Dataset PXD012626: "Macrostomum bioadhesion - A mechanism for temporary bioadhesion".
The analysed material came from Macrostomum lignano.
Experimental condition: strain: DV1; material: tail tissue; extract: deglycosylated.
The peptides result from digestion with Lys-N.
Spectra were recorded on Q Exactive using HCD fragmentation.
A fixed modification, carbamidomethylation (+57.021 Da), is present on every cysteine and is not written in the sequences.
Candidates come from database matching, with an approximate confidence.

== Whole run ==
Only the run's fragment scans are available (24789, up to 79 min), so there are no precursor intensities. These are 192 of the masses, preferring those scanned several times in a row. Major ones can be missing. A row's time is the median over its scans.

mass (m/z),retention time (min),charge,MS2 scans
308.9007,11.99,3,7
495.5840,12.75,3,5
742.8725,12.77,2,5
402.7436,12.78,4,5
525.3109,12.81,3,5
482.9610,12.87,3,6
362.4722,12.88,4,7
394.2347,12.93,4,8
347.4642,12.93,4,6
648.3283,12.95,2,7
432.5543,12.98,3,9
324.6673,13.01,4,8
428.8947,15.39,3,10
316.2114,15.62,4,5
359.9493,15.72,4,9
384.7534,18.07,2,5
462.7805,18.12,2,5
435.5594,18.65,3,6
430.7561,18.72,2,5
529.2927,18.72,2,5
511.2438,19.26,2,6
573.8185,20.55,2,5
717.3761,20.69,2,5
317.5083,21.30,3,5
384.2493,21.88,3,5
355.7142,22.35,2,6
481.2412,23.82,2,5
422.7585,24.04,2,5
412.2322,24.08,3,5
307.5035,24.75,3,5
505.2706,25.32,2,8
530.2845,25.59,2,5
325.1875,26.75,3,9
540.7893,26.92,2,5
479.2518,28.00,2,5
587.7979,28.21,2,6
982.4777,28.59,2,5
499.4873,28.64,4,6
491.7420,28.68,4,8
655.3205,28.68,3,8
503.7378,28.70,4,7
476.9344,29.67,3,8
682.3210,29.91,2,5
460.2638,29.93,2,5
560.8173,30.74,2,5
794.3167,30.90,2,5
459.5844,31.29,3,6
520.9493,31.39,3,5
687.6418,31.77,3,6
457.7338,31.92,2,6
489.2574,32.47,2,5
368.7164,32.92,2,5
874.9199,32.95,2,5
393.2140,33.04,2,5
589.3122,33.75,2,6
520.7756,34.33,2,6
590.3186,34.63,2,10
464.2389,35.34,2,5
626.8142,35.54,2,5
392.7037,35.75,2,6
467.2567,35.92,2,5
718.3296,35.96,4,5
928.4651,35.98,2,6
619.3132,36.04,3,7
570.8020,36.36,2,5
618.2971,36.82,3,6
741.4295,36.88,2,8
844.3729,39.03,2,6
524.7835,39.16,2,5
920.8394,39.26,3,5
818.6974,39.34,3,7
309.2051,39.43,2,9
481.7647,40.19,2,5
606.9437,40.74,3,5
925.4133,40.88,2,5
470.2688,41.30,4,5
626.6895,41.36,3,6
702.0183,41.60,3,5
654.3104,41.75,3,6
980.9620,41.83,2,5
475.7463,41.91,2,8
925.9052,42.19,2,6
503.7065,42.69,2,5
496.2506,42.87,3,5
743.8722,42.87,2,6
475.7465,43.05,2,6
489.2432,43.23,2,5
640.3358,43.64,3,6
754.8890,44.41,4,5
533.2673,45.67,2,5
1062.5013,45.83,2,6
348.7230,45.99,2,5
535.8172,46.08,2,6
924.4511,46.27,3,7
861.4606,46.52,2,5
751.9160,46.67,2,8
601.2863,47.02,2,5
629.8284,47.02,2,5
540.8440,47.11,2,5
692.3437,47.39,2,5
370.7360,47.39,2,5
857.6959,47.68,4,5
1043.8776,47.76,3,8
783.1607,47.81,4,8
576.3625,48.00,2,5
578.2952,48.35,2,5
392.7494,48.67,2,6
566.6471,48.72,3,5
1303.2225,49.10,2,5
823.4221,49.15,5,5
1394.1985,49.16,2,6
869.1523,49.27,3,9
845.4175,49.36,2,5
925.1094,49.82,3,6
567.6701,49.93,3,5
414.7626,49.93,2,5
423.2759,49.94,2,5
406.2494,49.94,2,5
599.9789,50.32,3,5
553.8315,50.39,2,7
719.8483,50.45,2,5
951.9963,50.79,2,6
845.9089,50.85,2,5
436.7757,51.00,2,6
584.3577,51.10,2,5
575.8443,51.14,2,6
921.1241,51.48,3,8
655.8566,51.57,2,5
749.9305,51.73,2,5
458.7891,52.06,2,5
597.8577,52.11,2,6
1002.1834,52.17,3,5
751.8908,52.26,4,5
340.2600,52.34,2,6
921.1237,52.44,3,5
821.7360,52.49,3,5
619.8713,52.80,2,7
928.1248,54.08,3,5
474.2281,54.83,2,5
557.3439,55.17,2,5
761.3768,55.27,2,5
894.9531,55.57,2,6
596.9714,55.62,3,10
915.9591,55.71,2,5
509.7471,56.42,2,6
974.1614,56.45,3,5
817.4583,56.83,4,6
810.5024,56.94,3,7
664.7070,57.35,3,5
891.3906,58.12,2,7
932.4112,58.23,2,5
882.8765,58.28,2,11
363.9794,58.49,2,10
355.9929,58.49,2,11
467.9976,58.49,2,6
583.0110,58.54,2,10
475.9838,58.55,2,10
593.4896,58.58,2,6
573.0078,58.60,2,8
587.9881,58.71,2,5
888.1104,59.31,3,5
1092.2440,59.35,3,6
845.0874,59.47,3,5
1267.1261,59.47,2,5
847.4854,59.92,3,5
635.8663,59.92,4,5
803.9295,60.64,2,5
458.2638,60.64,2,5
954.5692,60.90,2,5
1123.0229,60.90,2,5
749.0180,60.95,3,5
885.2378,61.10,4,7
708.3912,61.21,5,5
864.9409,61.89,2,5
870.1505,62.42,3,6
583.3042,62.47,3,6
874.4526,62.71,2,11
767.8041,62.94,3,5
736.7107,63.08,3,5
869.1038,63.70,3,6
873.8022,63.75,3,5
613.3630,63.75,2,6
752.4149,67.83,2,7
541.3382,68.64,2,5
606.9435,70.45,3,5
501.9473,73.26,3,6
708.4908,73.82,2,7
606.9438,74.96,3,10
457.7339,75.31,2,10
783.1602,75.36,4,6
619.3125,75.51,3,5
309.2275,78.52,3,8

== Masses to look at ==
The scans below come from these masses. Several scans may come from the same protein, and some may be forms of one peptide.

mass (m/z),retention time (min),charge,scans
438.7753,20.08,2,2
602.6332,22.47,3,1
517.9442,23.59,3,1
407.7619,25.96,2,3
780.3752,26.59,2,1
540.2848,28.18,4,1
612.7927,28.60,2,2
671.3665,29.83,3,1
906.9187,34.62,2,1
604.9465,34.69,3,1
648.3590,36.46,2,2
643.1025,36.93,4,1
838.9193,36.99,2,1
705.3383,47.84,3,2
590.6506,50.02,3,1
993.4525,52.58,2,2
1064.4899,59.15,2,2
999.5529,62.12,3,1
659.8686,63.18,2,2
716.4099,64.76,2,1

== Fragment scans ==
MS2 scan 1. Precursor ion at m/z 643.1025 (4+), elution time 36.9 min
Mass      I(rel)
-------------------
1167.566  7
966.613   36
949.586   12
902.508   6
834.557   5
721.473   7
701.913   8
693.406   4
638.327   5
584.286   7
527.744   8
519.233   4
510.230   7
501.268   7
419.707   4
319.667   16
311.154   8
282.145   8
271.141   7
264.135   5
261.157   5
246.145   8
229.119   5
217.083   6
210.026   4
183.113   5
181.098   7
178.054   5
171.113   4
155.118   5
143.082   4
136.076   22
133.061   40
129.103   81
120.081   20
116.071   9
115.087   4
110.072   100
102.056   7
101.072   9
Assignment: KAATEHAESELPTTHPIRLGLALN [90%]
Source protein: 14-3-3 domain-containing protein (BOX15_Mlig010039g1, A0A267DBP9)
Interpreted peaks: 102.056 (imm E); 110.072 (imm H); 115.087 (internal-AA-CO); 133.061 (y1); 143.082 (internal-AA); 171.113 (internal-LG); 183.113 (b2-NH3); 217.083 (internal-ES); 229.119 (y2-NH3); 246.145 (y2); 311.154 (b6-NH3++); 319.667 (b6++); 419.707 (b8++); 501.268 (b5); 519.233 (b10-NH3++); 527.744 (b10++); 584.286 (b11++); 638.327 (b6); 693.406 (y13-NH3++); 701.913 (y13++); 949.586 (y9-NH3); 966.613 (y9); 1167.566 (b11)

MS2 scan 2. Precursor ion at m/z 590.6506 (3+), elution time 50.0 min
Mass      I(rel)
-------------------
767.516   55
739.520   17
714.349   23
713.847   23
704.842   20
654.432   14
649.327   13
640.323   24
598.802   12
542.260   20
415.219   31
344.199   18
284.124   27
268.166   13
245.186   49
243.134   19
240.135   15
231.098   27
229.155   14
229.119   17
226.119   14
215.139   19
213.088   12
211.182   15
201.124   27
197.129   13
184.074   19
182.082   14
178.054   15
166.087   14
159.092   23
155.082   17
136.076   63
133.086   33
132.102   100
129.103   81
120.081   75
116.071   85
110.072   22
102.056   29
Assignment: KEGQKFYSDLTEVLL [90%]
Source protein: BRO1 domain-containing protein (BOX15_Mlig010709g2, A0A267E6Q0)
Interpreted peaks: 102.056 (imm E); 120.081 (imm F); 132.102 (y1); 136.076 (imm Y); 240.135 (b2-H2O); 245.186 (y2); 542.260 (b9++); 598.802 (b10++); 640.323 (b11-H2O++); 649.327 (b11++); 704.842 (b12-H2O++); 713.847 (b12++); 714.349 (b12++ iso1)

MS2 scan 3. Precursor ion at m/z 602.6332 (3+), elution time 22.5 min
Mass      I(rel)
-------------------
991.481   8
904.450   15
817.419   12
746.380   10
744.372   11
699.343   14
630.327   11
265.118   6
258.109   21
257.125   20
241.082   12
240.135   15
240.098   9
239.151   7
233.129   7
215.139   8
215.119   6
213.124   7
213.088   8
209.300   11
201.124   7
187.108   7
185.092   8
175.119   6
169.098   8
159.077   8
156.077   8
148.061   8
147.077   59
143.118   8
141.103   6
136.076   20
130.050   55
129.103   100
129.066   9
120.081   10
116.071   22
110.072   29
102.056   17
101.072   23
Assignment: KQMLENASSADRTVQQ [90%]
Source protein: BRO1 domain-containing protein (BOX15_Mlig010709g2, A0A267E6Q0)
Interpreted peaks: 101.072 (imm Q); 102.056 (imm E); 129.066 (y1-H2O); 130.050 (y1-NH3); 147.077 (y1); 239.151 (b2-H2O); 240.135 (b2-NH3); 257.125 (y2-H2O); 258.109 (y2-NH3); 630.327 (b5); 744.372 (b6); 746.380 (y6); 817.419 (y7); 904.450 (y8); 991.481 (y9)

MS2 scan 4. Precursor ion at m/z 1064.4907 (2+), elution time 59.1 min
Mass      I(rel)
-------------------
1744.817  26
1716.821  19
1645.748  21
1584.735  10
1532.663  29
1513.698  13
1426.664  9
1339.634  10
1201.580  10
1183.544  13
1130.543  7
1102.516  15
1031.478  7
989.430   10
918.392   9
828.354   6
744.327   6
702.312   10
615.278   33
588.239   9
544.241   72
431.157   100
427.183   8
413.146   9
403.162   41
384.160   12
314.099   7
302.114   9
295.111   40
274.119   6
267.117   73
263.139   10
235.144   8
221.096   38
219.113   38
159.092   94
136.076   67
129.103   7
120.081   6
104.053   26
Assignment: [Acetyl]-SDWLASSGVSNRDDLVYMA [99%]
Source protein: 14-3-3 domain-containing protein (BOX15_Mlig010039g1, A0A267DBP9)
Interpreted peaks: 104.053 (imm M); 136.076 (imm Y); 159.092 (imm W); 221.096 (y2); 235.144 (internal-VY-CO); 263.139 (internal-VY); 267.117 (internal-YM-CO); 274.119 (internal-DW-CO); 295.111 (internal-YM); 302.114 (internal-DW); 384.160 (y3); 403.162 (a3); 413.146 (b3-H2O); 431.157 (b3); 544.241 (b4); 615.278 (b5); 702.312 (b6); 828.354 (b8-H2O); 1183.544 (y10); 1339.634 (y12); 1426.664 (y13); 1513.698 (y14); 1532.663 (b14); 1584.735 (y15); 1645.748 (b15); 1716.821 (a16); 1744.817 (b16)

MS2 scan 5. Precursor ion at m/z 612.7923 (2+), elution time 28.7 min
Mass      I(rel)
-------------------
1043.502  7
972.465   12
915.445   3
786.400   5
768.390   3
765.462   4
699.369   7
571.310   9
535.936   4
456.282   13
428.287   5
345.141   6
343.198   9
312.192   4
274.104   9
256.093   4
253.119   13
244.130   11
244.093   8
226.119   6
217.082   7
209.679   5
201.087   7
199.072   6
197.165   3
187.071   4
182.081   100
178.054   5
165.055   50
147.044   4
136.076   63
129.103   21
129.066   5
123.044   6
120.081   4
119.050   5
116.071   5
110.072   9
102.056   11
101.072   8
Assignment: KDVIDQSEGAY [99%]
Source protein: 14-3-3 domain-containing protein (BOX15_Mlig010039g1, A0A267DBP9)
Interpreted peaks: 101.072 (imm Q); 102.056 (imm E); 129.066 (internal-GA); 136.076 (imm Y); 182.081 (y1); 187.071 (internal-EG); 199.072 (internal-SE-H2O); 217.082 (internal-SE); 226.119 (b2-H2O); 244.093 (internal-DQ); 244.130 (b2); 253.119 (y2); 256.093 (internal-SEG-H2O); 274.104 (internal-SEG); 343.198 (b3); 345.141 (internal-QSE); 428.287 (a4); 456.282 (b4); 571.310 (b5); 699.369 (b6); 768.390 (b7-H2O); 786.400 (b7); 915.445 (b8); 972.465 (b9); 1043.502 (b10)

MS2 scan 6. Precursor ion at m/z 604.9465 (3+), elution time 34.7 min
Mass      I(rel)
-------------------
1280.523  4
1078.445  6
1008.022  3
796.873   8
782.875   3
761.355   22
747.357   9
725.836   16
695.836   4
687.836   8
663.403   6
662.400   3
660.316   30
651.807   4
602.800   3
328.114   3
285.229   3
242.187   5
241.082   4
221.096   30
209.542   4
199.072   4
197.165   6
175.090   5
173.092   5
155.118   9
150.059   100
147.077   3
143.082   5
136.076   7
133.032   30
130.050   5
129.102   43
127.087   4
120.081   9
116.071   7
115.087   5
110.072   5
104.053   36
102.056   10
Assignment: KLAEQAERYDDMAAAM [90%]
Source protein: 14-3-3 domain-containing protein (BOX15_Mlig010039g1, A0A267DBP9)
Interpreted peaks: 102.056 (imm E); 104.053 (imm M); 115.087 (internal-AA-CO); 136.076 (imm Y); 143.082 (internal-AA); 150.059 (y1); 221.096 (y2); 242.187 (b2); 285.229 (a3); 602.800 (b10++); 651.807 (b11-NH3++); 660.316 (b11++); 725.836 (b12++); 761.355 (b13++); 796.873 (b14++)

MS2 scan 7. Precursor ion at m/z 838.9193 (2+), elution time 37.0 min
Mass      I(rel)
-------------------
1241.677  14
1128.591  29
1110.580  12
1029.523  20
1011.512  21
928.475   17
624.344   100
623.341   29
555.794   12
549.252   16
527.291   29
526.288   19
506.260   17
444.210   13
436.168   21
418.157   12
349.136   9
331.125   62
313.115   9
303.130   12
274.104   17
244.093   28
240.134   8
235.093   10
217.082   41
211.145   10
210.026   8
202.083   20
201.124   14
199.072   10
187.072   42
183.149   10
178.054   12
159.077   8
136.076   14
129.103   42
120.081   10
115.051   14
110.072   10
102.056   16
Assignment: KIADNSEGLTVLSGGES [90%]
Source protein: BRO1 domain-containing protein (BOX15_Mlig010709g2, A0A267E6Q0)
Interpreted peaks: 102.056 (imm E); 115.051 (internal-GG); 159.077 (internal-AD-CO); 187.072 (internal-AD); 201.124 (internal-TV); 202.083 (internal-NS); 217.082 (y2-H2O); 235.093 (y2); 244.093 (internal-GGE); 274.104 (y3-H2O); 331.125 (y4-H2O); 349.136 (y4); 418.157 (y5-H2O); 436.168 (y5); 506.260 (b10-H2O++); 549.252 (y6); 555.794 (b11-H2O++); 928.475 (b9); 1011.512 (b10-H2O); 1029.523 (b10); 1110.580 (b11-H2O); 1128.591 (b11); 1241.677 (b12)

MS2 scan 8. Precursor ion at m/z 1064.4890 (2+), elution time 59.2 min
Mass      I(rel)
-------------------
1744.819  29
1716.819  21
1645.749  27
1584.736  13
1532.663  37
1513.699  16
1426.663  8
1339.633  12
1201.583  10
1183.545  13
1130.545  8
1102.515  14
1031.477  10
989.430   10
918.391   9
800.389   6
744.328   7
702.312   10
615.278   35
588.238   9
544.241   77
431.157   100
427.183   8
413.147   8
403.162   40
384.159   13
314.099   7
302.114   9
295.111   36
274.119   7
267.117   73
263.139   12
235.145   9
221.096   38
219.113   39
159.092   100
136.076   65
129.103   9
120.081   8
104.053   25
Same precursor as scan 4 and at about the same time. The peaks in common include that scan's b16, y2, y3, y10, y12, y13, y14 and y15.
Assignment: [Acetyl]-SDWLASSGVSNRDDLVYMA [99%]
Source protein: 14-3-3 domain-containing protein (BOX15_Mlig010039g1, A0A267DBP9)
Interpreted peaks: 104.053 (imm M); 136.076 (imm Y); 159.092 (imm W); 221.096 (y2); 235.145 (internal-VY-CO); 263.139 (internal-VY); 267.117 (internal-YM-CO); 274.119 (internal-DW-CO); 295.111 (internal-YM); 302.114 (internal-DW); 384.159 (y3); 403.162 (a3); 413.147 (b3-H2O); 431.157 (b3); 544.241 (b4); 615.278 (b5); 702.312 (b6); 1183.545 (y10); 1339.633 (y12); 1426.663 (y13); 1513.699 (y14); 1532.663 (b14); 1584.736 (y15); 1645.749 (b15); 1716.819 (a16); 1744.819 (b16)

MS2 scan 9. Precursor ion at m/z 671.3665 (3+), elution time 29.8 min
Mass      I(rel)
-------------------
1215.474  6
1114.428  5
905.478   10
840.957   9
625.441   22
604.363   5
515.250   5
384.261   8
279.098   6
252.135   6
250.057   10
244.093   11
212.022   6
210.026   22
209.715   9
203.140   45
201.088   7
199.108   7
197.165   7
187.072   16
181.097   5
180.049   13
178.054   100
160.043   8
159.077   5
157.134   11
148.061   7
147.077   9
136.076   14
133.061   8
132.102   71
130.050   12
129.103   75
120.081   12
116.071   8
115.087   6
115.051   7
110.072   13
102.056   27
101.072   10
Assignment: KIKAALPTAGGQAASGGSGGEAL [60%]; or anything else [40%]
Source protein: BRO1 domain-containing protein (BOX15_Mlig010709g2, A0A267E6Q0), if the peptide is right
Interpreted peaks: 101.072 (imm Q); 102.056 (imm E); 132.102 (y1); 203.140 (y2); 244.093 (internal-GGE); 384.261 (internal-IKAA); 515.250 (y6-H2O); 604.363 (b13++); 625.441 (b6); 840.957 (b20++); 905.478 (b21++)

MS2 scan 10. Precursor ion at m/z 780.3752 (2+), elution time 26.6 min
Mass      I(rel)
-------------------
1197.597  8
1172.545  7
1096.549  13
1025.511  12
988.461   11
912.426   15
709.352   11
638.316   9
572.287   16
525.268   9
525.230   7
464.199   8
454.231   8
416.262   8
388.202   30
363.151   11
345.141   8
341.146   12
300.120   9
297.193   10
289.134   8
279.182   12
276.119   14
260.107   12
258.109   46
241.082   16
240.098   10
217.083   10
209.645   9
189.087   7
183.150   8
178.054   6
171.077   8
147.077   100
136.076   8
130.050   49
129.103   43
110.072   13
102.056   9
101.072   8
Assignment: KCVPSPGGELATSEQ [99%]
Source protein: Mitochondrial import inner membrane translocase subunit (BOX15_Mlig019025g3, A0A267DP53)
Interpreted peaks: 101.072 (imm Q); 102.056 (imm E); 130.050 (y1-NH3); 147.077 (y1); 171.077 (internal-TS-H2O); 189.087 (internal-TS); 217.083 (internal-SE); 258.109 (y2-H2O); 260.107 (internal-CV); 276.119 (y2); 289.134 (b2); 341.146 (internal-PGGE); 345.141 (y3-H2O); 363.151 (y3); 388.202 (b3); 454.231 (internal-PGGEL); 464.199 (y4); 525.230 (internal-PSPGGE); 525.268 (internal-PGGELA); 572.287 (b5); 912.426 (b9); 988.461 (y10); 1025.511 (b10); 1096.549 (b11); 1172.545 (y12); 1197.597 (b12)

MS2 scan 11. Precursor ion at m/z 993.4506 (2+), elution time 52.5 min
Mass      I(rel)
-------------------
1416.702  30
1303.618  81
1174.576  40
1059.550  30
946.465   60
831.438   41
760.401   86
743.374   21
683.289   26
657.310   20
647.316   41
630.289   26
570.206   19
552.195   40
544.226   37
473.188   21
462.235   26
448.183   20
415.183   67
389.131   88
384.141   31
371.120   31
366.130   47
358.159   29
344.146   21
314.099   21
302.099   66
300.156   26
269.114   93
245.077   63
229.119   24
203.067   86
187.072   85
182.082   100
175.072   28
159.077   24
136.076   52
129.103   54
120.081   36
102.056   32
Assignment: KAFDNAIADLDEIGEDSY [99%]
Source protein: 14-3-3 domain-containing protein (BOX15_Mlig010039g1, A0A267DBP9)
Interpreted peaks: 102.056 (imm E); 120.081 (imm F); 136.076 (imm Y); 159.077 (internal-AD-CO); 175.072 (internal-DS-CO); 182.082 (y1); 187.072 (internal-AD); 203.067 (internal-DS); 229.119 (internal-DL); 245.077 (internal-DE); 269.114 (y2); 300.156 (internal-IAD); 302.099 (internal-GED); 344.146 (internal-DLD); 358.159 (internal-LDE); 366.130 (y3-H2O); 384.141 (y3); 389.131 (internal-GEDS); 415.183 (internal-ADLD); 448.183 (internal-AFDN); 462.235 (b4); 473.188 (internal-DLDE); 552.195 (y5-H2O); 570.206 (y5); 630.289 (b6-NH3); 647.316 (b6); 683.289 (y6); 743.374 (b7-NH3); 760.401 (b7); 831.438 (b8); 946.465 (b9); 1059.550 (b10); 1174.576 (b11); 1303.618 (b12); 1416.702 (b13)

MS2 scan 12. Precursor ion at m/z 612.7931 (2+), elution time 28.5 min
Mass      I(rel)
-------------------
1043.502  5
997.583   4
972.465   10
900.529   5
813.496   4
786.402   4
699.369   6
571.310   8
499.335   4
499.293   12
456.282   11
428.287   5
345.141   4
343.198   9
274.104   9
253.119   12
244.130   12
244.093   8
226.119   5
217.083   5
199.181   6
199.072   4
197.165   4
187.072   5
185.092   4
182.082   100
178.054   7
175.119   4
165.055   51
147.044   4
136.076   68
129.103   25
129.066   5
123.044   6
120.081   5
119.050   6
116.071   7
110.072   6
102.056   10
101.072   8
Same precursor as scan 5 and at about the same time. The peaks in common include that scan's b4, b5, b6, b7, b9, b10, y1 and y2.
Assignment: KDVIDQSEGAY [99%]
Source protein: 14-3-3 domain-containing protein (BOX15_Mlig010039g1, A0A267DBP9)
Interpreted peaks: 101.072 (imm Q); 102.056 (imm E); 129.066 (internal-GA); 136.076 (imm Y); 182.082 (y1); 187.072 (internal-EG); 199.072 (internal-SE-H2O); 217.083 (internal-SE); 226.119 (b2-H2O); 244.093 (internal-DQ); 244.130 (b2); 253.119 (y2); 274.104 (internal-SEG); 343.198 (b3); 345.141 (internal-QSE); 428.287 (a4); 456.282 (b4); 571.310 (b5); 699.369 (b6); 786.402 (b7); 972.465 (b9); 1043.502 (b10)

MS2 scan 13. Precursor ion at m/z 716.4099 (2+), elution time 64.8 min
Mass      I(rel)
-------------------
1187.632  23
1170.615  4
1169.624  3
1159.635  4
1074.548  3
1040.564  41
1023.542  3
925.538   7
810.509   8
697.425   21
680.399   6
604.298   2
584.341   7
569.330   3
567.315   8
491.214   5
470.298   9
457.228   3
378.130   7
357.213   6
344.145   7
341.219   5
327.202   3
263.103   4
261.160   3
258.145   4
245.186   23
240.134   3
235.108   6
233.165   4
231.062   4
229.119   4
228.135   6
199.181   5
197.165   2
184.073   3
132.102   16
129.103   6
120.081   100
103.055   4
Assignment: KEVLNLLDDFLI [99%]
Source protein: 14-3-3 domain-containing protein (BOX15_Mlig010039g1, A0A267DBP9)
Interpreted peaks: 120.081 (imm F); 132.102 (y1); 228.135 (internal-LN); 229.119 (internal-EV); 231.062 (internal-DD); 233.165 (internal-FL-CO); 235.108 (internal-DF-CO); 240.134 (b2-H2O); 245.186 (y2); 258.145 (b2); 261.160 (internal-FL); 263.103 (internal-DF); 327.202 (internal-VLN); 341.219 (internal-LNL); 344.145 (internal-LDD); 357.213 (b3); 378.130 (internal-DDF); 457.228 (internal-LLDD); 470.298 (b4); 491.214 (internal-LDDF); 567.315 (b5-NH3); 584.341 (b5); 604.298 (y5-H2O); 680.399 (b6-NH3); 697.425 (b6); 810.509 (b7); 925.538 (b8); 1023.542 (b9-NH3); 1040.564 (b9); 1159.635 (a10); 1169.624 (b10-H2O); 1170.615 (b10-NH3); 1187.632 (b10)

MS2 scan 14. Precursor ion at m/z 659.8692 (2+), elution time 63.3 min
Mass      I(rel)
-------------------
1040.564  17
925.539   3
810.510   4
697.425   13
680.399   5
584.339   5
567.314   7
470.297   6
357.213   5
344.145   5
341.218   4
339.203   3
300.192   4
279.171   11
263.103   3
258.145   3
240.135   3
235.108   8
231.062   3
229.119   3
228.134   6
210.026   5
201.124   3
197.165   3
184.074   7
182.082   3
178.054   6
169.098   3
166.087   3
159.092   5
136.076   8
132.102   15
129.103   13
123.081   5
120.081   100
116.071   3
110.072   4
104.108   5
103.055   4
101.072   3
Compared with scan 13, the neutral mass is about 113.08 Da lighter. Recurring here: that scan's b3, b4, b5, b6, b7, b8, b9 and y1.
Assignment: KEVLNLLDDFL [99%]
Source protein: 14-3-3 domain-containing protein (BOX15_Mlig010039g1, A0A267DBP9)
Interpreted peaks: 120.081 (imm F); 132.102 (y1); 201.124 (internal-EV-CO); 228.134 (internal-LN); 229.119 (internal-EV); 231.062 (internal-DD); 235.108 (internal-DF-CO); 240.135 (b2-H2O); 258.145 (b2); 263.103 (internal-DF); 279.171 (y2); 339.203 (b3-H2O); 341.218 (internal-LNL); 344.145 (internal-LDD); 357.213 (b3); 470.297 (b4); 567.314 (b5-NH3); 584.339 (b5); 680.399 (b6-NH3); 697.425 (b6); 810.510 (b7); 925.539 (b8); 1040.564 (b9)

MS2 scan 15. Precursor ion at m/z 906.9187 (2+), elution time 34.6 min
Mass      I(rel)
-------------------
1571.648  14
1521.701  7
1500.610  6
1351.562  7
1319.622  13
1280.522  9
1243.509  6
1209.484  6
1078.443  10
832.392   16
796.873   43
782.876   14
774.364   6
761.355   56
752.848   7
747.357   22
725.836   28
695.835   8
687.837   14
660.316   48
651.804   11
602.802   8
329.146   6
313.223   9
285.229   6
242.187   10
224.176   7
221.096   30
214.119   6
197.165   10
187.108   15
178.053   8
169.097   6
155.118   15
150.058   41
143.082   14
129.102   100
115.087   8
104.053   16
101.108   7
Same neutral mass as scan 6, at another charge and at about the same time. The peaks in common include that scan's b2, b10++, b11++, b12++, b13++, b14++, y1 and y2.
Assignment: KLAEQAERYDDMAAAM [99%]
Source protein: 14-3-3 domain-containing protein (BOX15_Mlig010039g1, A0A267DBP9)
Interpreted peaks: 101.108 (a1); 104.053 (imm M); 115.087 (internal-AA-CO); 143.082 (internal-AA); 150.058 (y1); 214.119 (internal-AAA); 221.096 (y2); 224.176 (b2-H2O); 242.187 (b2); 285.229 (a3); 313.223 (b3); 329.146 (internal-AEQ); 602.802 (b10++); 651.804 (b11-NH3++); 660.316 (b11++); 725.836 (b12++); 752.848 (b13-NH3++); 761.355 (b13++); 796.873 (b14++); 832.392 (b15++); 1243.509 (y11); 1319.622 (b11); 1500.610 (y13); 1521.701 (b13); 1571.648 (y14)

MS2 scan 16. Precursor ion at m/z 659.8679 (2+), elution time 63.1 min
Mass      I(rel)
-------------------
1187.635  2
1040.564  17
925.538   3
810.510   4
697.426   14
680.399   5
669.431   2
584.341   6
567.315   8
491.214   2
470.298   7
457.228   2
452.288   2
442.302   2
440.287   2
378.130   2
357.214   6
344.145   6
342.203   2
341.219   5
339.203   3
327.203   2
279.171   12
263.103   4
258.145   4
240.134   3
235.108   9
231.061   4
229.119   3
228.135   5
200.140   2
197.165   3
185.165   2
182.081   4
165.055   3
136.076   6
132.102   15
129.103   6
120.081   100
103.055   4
Same precursor as scan 14 and at about the same time. Recurring here: that scan's b4, b5, b6, b7, b8, b9, y1 and y2.
Assignment: KEVLNLLDDFL [99%]
Source protein: 14-3-3 domain-containing protein (BOX15_Mlig010039g1, A0A267DBP9)
Interpreted peaks: 120.081 (imm F); 132.102 (y1); 200.140 (internal-LN-CO); 228.135 (internal-LN); 229.119 (internal-EV); 231.061 (internal-DD); 235.108 (internal-DF-CO); 240.134 (b2-H2O); 258.145 (b2); 263.103 (internal-DF); 279.171 (y2); 327.203 (internal-VLN); 339.203 (b3-H2O); 341.219 (internal-LNL); 342.203 (internal-EVL); 344.145 (internal-LDD); 357.214 (b3); 378.130 (internal-DDF); 440.287 (internal-VLNL); 442.302 (a4); 452.288 (b4-H2O); 457.228 (internal-LLDD); 470.298 (b4); 491.214 (y4-H2O); 567.315 (b5-NH3); 584.341 (b5); 669.431 (a6); 680.399 (b6-NH3); 697.426 (b6); 810.510 (b7); 925.538 (b8); 1040.564 (b9); 1187.635 (b10)

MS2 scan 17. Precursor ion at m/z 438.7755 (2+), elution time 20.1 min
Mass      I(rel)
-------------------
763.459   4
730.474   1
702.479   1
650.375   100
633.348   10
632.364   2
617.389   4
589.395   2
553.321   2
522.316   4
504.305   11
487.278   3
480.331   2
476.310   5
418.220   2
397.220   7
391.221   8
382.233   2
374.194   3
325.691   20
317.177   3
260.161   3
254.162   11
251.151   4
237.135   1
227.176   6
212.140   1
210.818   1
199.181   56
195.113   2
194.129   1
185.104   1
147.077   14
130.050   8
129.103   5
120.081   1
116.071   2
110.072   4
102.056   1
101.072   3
Assignment: not identified

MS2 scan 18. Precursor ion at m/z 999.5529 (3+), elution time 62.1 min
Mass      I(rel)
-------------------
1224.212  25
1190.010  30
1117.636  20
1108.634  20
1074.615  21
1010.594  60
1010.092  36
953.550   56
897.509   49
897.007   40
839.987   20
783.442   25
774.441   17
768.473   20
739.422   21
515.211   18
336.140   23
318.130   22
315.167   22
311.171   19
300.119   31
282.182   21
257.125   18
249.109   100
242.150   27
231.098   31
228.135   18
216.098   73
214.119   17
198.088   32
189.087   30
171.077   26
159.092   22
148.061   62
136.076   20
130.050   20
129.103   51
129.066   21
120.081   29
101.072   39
Assignment: KRQILEQLQQQTALNLIQSLVNTSTE [90%]
Source protein: Mitochondrial import inner membrane translocase subunit (BOX15_Mlig019025g3, A0A267DP53)
Interpreted peaks: 101.072 (imm Q); 130.050 (y1-H2O); 148.061 (y1); 171.077 (internal-TS-H2O); 189.087 (internal-TS); 198.088 (internal-QS-H2O); 214.119 (internal-VN); 216.098 (internal-QS); 228.135 (internal-LN); 231.098 (y2-H2O); 242.150 (internal-QI); 249.109 (y2); 257.125 (internal-QQ); 315.167 (internal-VNT); 318.130 (y3-H2O); 336.140 (y3); 768.473 (b6); 774.441 (b13-H2O++); 783.442 (b13++); 839.987 (b14++); 897.007 (b15++); 897.509 (b15++ iso1); 953.550 (b16++); 1010.092 (b17++); 1010.594 (b17++ iso1); 1108.634 (b19-H2O++); 1117.636 (b19++)

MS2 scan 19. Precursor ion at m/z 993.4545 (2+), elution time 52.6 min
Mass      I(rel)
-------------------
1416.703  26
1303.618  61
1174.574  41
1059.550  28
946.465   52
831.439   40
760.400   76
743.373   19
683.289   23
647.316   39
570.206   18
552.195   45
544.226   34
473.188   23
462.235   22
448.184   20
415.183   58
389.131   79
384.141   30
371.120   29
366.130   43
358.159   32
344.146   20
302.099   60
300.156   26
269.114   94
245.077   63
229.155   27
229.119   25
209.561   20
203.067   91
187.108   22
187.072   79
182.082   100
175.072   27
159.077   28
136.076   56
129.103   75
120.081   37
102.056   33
The same precursor as scan 11 and at about the same time. The peaks in common include scan 11's b11, b12, b13, y1, y2, y3, y5 and y6.
Assignment: KAFDNAIADLDEIGEDSY [99%]
Source protein: 14-3-3 domain-containing protein (BOX15_Mlig010039g1, A0A267DBP9)
Interpreted peaks: 102.056 (imm E); 120.081 (imm F); 136.076 (imm Y); 159.077 (internal-AD-CO); 175.072 (internal-DS-CO); 182.082 (y1); 187.072 (internal-AD); 203.067 (internal-DS); 229.119 (internal-DL); 245.077 (internal-DE); 269.114 (y2); 300.156 (internal-IAD); 302.099 (internal-GED); 344.146 (internal-DLD); 358.159 (internal-LDE); 366.130 (y3-H2O); 384.141 (y3); 389.131 (internal-GEDS); 415.183 (internal-ADLD); 448.184 (internal-AFDN); 462.235 (b4); 473.188 (internal-DLDE); 552.195 (y5-H2O); 570.206 (y5); 647.316 (b6); 683.289 (y6); 743.373 (b7-NH3); 760.400 (b7); 831.439 (b8); 946.465 (b9); 1059.550 (b10); 1174.574 (b11); 1303.618 (b12); 1416.703 (b13)

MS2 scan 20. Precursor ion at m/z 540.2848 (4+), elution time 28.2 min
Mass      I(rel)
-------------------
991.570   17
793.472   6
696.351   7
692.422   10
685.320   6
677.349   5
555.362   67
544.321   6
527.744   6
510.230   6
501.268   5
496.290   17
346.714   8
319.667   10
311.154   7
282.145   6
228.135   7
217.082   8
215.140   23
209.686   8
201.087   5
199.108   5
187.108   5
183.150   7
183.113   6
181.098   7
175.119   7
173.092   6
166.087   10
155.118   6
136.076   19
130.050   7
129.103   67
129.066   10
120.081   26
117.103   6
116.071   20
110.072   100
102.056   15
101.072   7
Compared with scan 1, this peptide measures about 411.27 Da lighter. Shared peaks include that scan's b5, b6++ and b10++. Shifted by that mass, divided by the ion's charge: that scan's y13++ to 496.290 (y9++ here).
Assignment: KAATEHAESELPTTHPIRLG [90%]
Source protein: 14-3-3 domain-containing protein (BOX15_Mlig010039g1, A0A267DBP9)
Interpreted peaks: 102.056 (imm E); 110.072 (imm H); 173.092 (internal-AT); 181.098 (internal-PT-H2O); 183.113 (b2-NH3); 199.108 (internal-PT); 201.087 (internal-AE); 217.082 (internal-ES); 311.154 (b6-NH3++); 319.667 (b6++); 346.714 (y6++); 496.290 (y9++); 501.268 (b5); 527.744 (b10++); 544.321 (y10-NH3++); 555.362 (y5); 677.349 (y19+++); 692.422 (y6); 793.472 (y7); 991.570 (y9)

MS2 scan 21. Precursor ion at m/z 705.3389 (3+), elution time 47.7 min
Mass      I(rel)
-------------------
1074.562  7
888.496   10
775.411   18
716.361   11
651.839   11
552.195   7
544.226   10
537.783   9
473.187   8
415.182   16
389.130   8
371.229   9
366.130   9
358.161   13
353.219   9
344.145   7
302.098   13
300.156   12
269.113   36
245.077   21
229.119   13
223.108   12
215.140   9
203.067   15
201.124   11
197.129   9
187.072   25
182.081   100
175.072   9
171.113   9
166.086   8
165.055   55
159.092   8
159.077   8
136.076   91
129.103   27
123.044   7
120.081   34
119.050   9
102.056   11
Relative to scan 19, this peptide measures about 128.10 Da heavier. Recurring here: scan 19's y1 and y2. Moved by the same mass: that scan's b6 to 775.411 (b7 here), b7 to 888.496 (b8 here), b9 to 1074.562 (b10 here).
Assignment: KKAFDNAIADLDEIGEDSY [90%]
Source protein: 14-3-3 domain-containing protein (BOX15_Mlig010039g1, A0A267DBP9)
Interpreted peaks: 102.056 (imm E); 120.081 (imm F); 129.103 (b2++); 136.076 (imm Y); 159.077 (internal-AD-CO); 171.113 (internal-IG); 175.072 (internal-DS-CO); 182.081 (y1); 187.072 (internal-AD); 201.124 (internal-DL-CO); 203.067 (internal-DS); 229.119 (internal-DL); 245.077 (internal-DE); 269.113 (y2); 300.156 (internal-IAD); 302.098 (internal-GED); 344.145 (internal-DLD); 358.161 (internal-LDE); 366.130 (y3-H2O); 389.130 (internal-GEDS); 415.182 (internal-ADLD); 473.187 (internal-DLDE); 537.783 (b10++); 552.195 (y5-H2O); 651.839 (b12++); 716.361 (b13++); 775.411 (b7); 888.496 (b8); 1074.562 (b10)

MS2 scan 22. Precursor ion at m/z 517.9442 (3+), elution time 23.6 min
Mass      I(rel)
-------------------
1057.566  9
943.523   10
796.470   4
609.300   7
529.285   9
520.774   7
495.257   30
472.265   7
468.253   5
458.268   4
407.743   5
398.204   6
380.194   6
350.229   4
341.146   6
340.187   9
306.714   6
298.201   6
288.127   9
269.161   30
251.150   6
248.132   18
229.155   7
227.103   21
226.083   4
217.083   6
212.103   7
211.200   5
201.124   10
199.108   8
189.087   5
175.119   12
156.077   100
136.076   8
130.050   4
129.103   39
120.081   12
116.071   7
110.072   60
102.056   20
Assignment: KLRELSSENPELH [99%]
Source protein: BRO1 domain-containing protein (BOX15_Mlig010709g2, A0A267E6Q0)
Interpreted peaks: 102.056 (imm E); 110.072 (imm H); 156.077 (y1); 189.087 (internal-SE-CO); 199.108 (internal-PE-CO); 201.124 (internal-LS); 212.103 (internal-NP); 217.083 (internal-SE); 227.103 (internal-PE); 248.132 (y4++); 251.150 (y2-H2O); 269.161 (y2); 340.187 (internal-PEL); 341.146 (internal-ENP); 380.194 (y3-H2O); 398.204 (y3); 407.743 (b7++); 472.265 (b8++); 495.257 (y4); 520.774 (b9-NH3++); 529.285 (b9++); 609.300 (y5); 796.470 (b7-H2O); 943.523 (b8); 1057.566 (b9)

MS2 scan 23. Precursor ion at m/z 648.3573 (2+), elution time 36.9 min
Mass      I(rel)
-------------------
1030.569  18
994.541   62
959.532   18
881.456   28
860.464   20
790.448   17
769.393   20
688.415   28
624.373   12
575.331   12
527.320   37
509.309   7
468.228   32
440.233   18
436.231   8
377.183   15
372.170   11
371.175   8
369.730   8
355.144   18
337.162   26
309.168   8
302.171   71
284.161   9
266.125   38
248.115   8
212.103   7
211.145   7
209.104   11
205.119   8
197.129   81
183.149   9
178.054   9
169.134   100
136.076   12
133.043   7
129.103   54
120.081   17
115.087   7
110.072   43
Assignment: KIVADPPCLPVS [90%]
Source protein: Annexin (A0A1I8J288)
Interpreted peaks: 133.043 (imm C(cam)); 205.119 (y2); 284.161 (y3-H2O); 302.171 (y3); 355.144 (internal-PPC); 371.175 (internal-PCL); 468.228 (internal-PPCL); 509.309 (b5-H2O); 527.320 (b5); 624.373 (b6); 769.393 (y7); 881.456 (b8); 994.541 (b9)

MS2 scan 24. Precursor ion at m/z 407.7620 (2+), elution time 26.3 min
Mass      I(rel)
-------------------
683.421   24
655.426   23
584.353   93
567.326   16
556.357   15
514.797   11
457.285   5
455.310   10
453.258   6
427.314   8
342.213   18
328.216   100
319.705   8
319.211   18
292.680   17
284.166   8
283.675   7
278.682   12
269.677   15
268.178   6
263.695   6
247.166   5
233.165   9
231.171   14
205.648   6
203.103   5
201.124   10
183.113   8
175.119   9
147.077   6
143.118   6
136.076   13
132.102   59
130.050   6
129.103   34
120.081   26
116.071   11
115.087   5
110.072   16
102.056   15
Assignment: no confident match

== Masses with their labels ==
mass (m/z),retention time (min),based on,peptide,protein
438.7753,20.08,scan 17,not assigned,-
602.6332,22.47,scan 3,KQMLENASSADRTVQQ,BRO1 domain-containing protein (A0A267E6Q0)
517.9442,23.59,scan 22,KLRELSSENPELH,BRO1 domain-containing protein (A0A267E6Q0)
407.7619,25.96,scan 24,not assigned,-
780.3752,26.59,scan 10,KCVPSPGGELATSEQ,Mitochondrial import inner membrane translocase subunit (A0A267DP53)
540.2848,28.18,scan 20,KAATEHAESELPTTHPIRLG,14-3-3 domain-containing protein (A0A267DBP9)
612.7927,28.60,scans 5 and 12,KDVIDQSEGAY,14-3-3 domain-containing protein (A0A267DBP9)
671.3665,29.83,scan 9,KIKAALPTAGGQAASGGSGGEAL (uncertain),"BRO1 domain-containing protein (A0A267E6Q0), if the peptide is right"
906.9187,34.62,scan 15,KLAEQAERYDDMAAAM,14-3-3 domain-containing protein (A0A267DBP9)
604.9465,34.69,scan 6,KLAEQAERYDDMAAAM,14-3-3 domain-containing protein (A0A267DBP9)
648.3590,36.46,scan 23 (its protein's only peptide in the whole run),KIVADPPCLPVS,Annexin (A0A1I8J288) (rests on one peptide)
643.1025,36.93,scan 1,KAATEHAESELPTTHPIRLGLALN,14-3-3 domain-containing protein (A0A267DBP9)
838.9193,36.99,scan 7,KIADNSEGLTVLSGGES,BRO1 domain-containing protein (A0A267E6Q0)
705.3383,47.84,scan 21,KKAFDNAIADLDEIGEDSY,14-3-3 domain-containing protein (A0A267DBP9)
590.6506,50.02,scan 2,KEGQKFYSDLTEVLL,BRO1 domain-containing protein (A0A267E6Q0)
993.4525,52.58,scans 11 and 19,KAFDNAIADLDEIGEDSY,14-3-3 domain-containing protein (A0A267DBP9)
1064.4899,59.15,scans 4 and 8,[Acetyl]-SDWLASSGVSNRDDLVYMA,14-3-3 domain-containing protein (A0A267DBP9)
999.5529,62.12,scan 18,KRQILEQLQQQTALNLIQSLVNTSTE,Mitochondrial import inner membrane translocase subunit (A0A267DP53)
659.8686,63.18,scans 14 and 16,KEVLNLLDDFL,14-3-3 domain-containing protein (A0A267DBP9)
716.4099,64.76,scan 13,KEVLNLLDDFLI,14-3-3 domain-containing protein (A0A267DBP9)

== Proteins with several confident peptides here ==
- Scans 1, 4, 5, 6, 8, 11, 12, 13, 14, 15, 16, 19, 20 and 21: 9 peptides of 14-3-3 domain-containing protein (BOX15_Mlig010039g1, A0A267DBP9). These scans cover residues 2-36, 105-116, 149-183 and 203-221 of its 251 residues.
- Scans 2, 3, 7 and 22: 4 peptides of BRO1 domain-containing protein (BOX15_Mlig010709g2, A0A267E6Q0). These scans cover residues 486-498, 550-582 and 731-745 of its 906 residues. Scan 9 may belong here too.
- Scans 10 and 18: 2 peptides of Mitochondrial import inner membrane translocase subunit (BOX15_Mlig019025g3, A0A267DP53). These scans cover residues 23-48 and 53-67 of its 109 residues.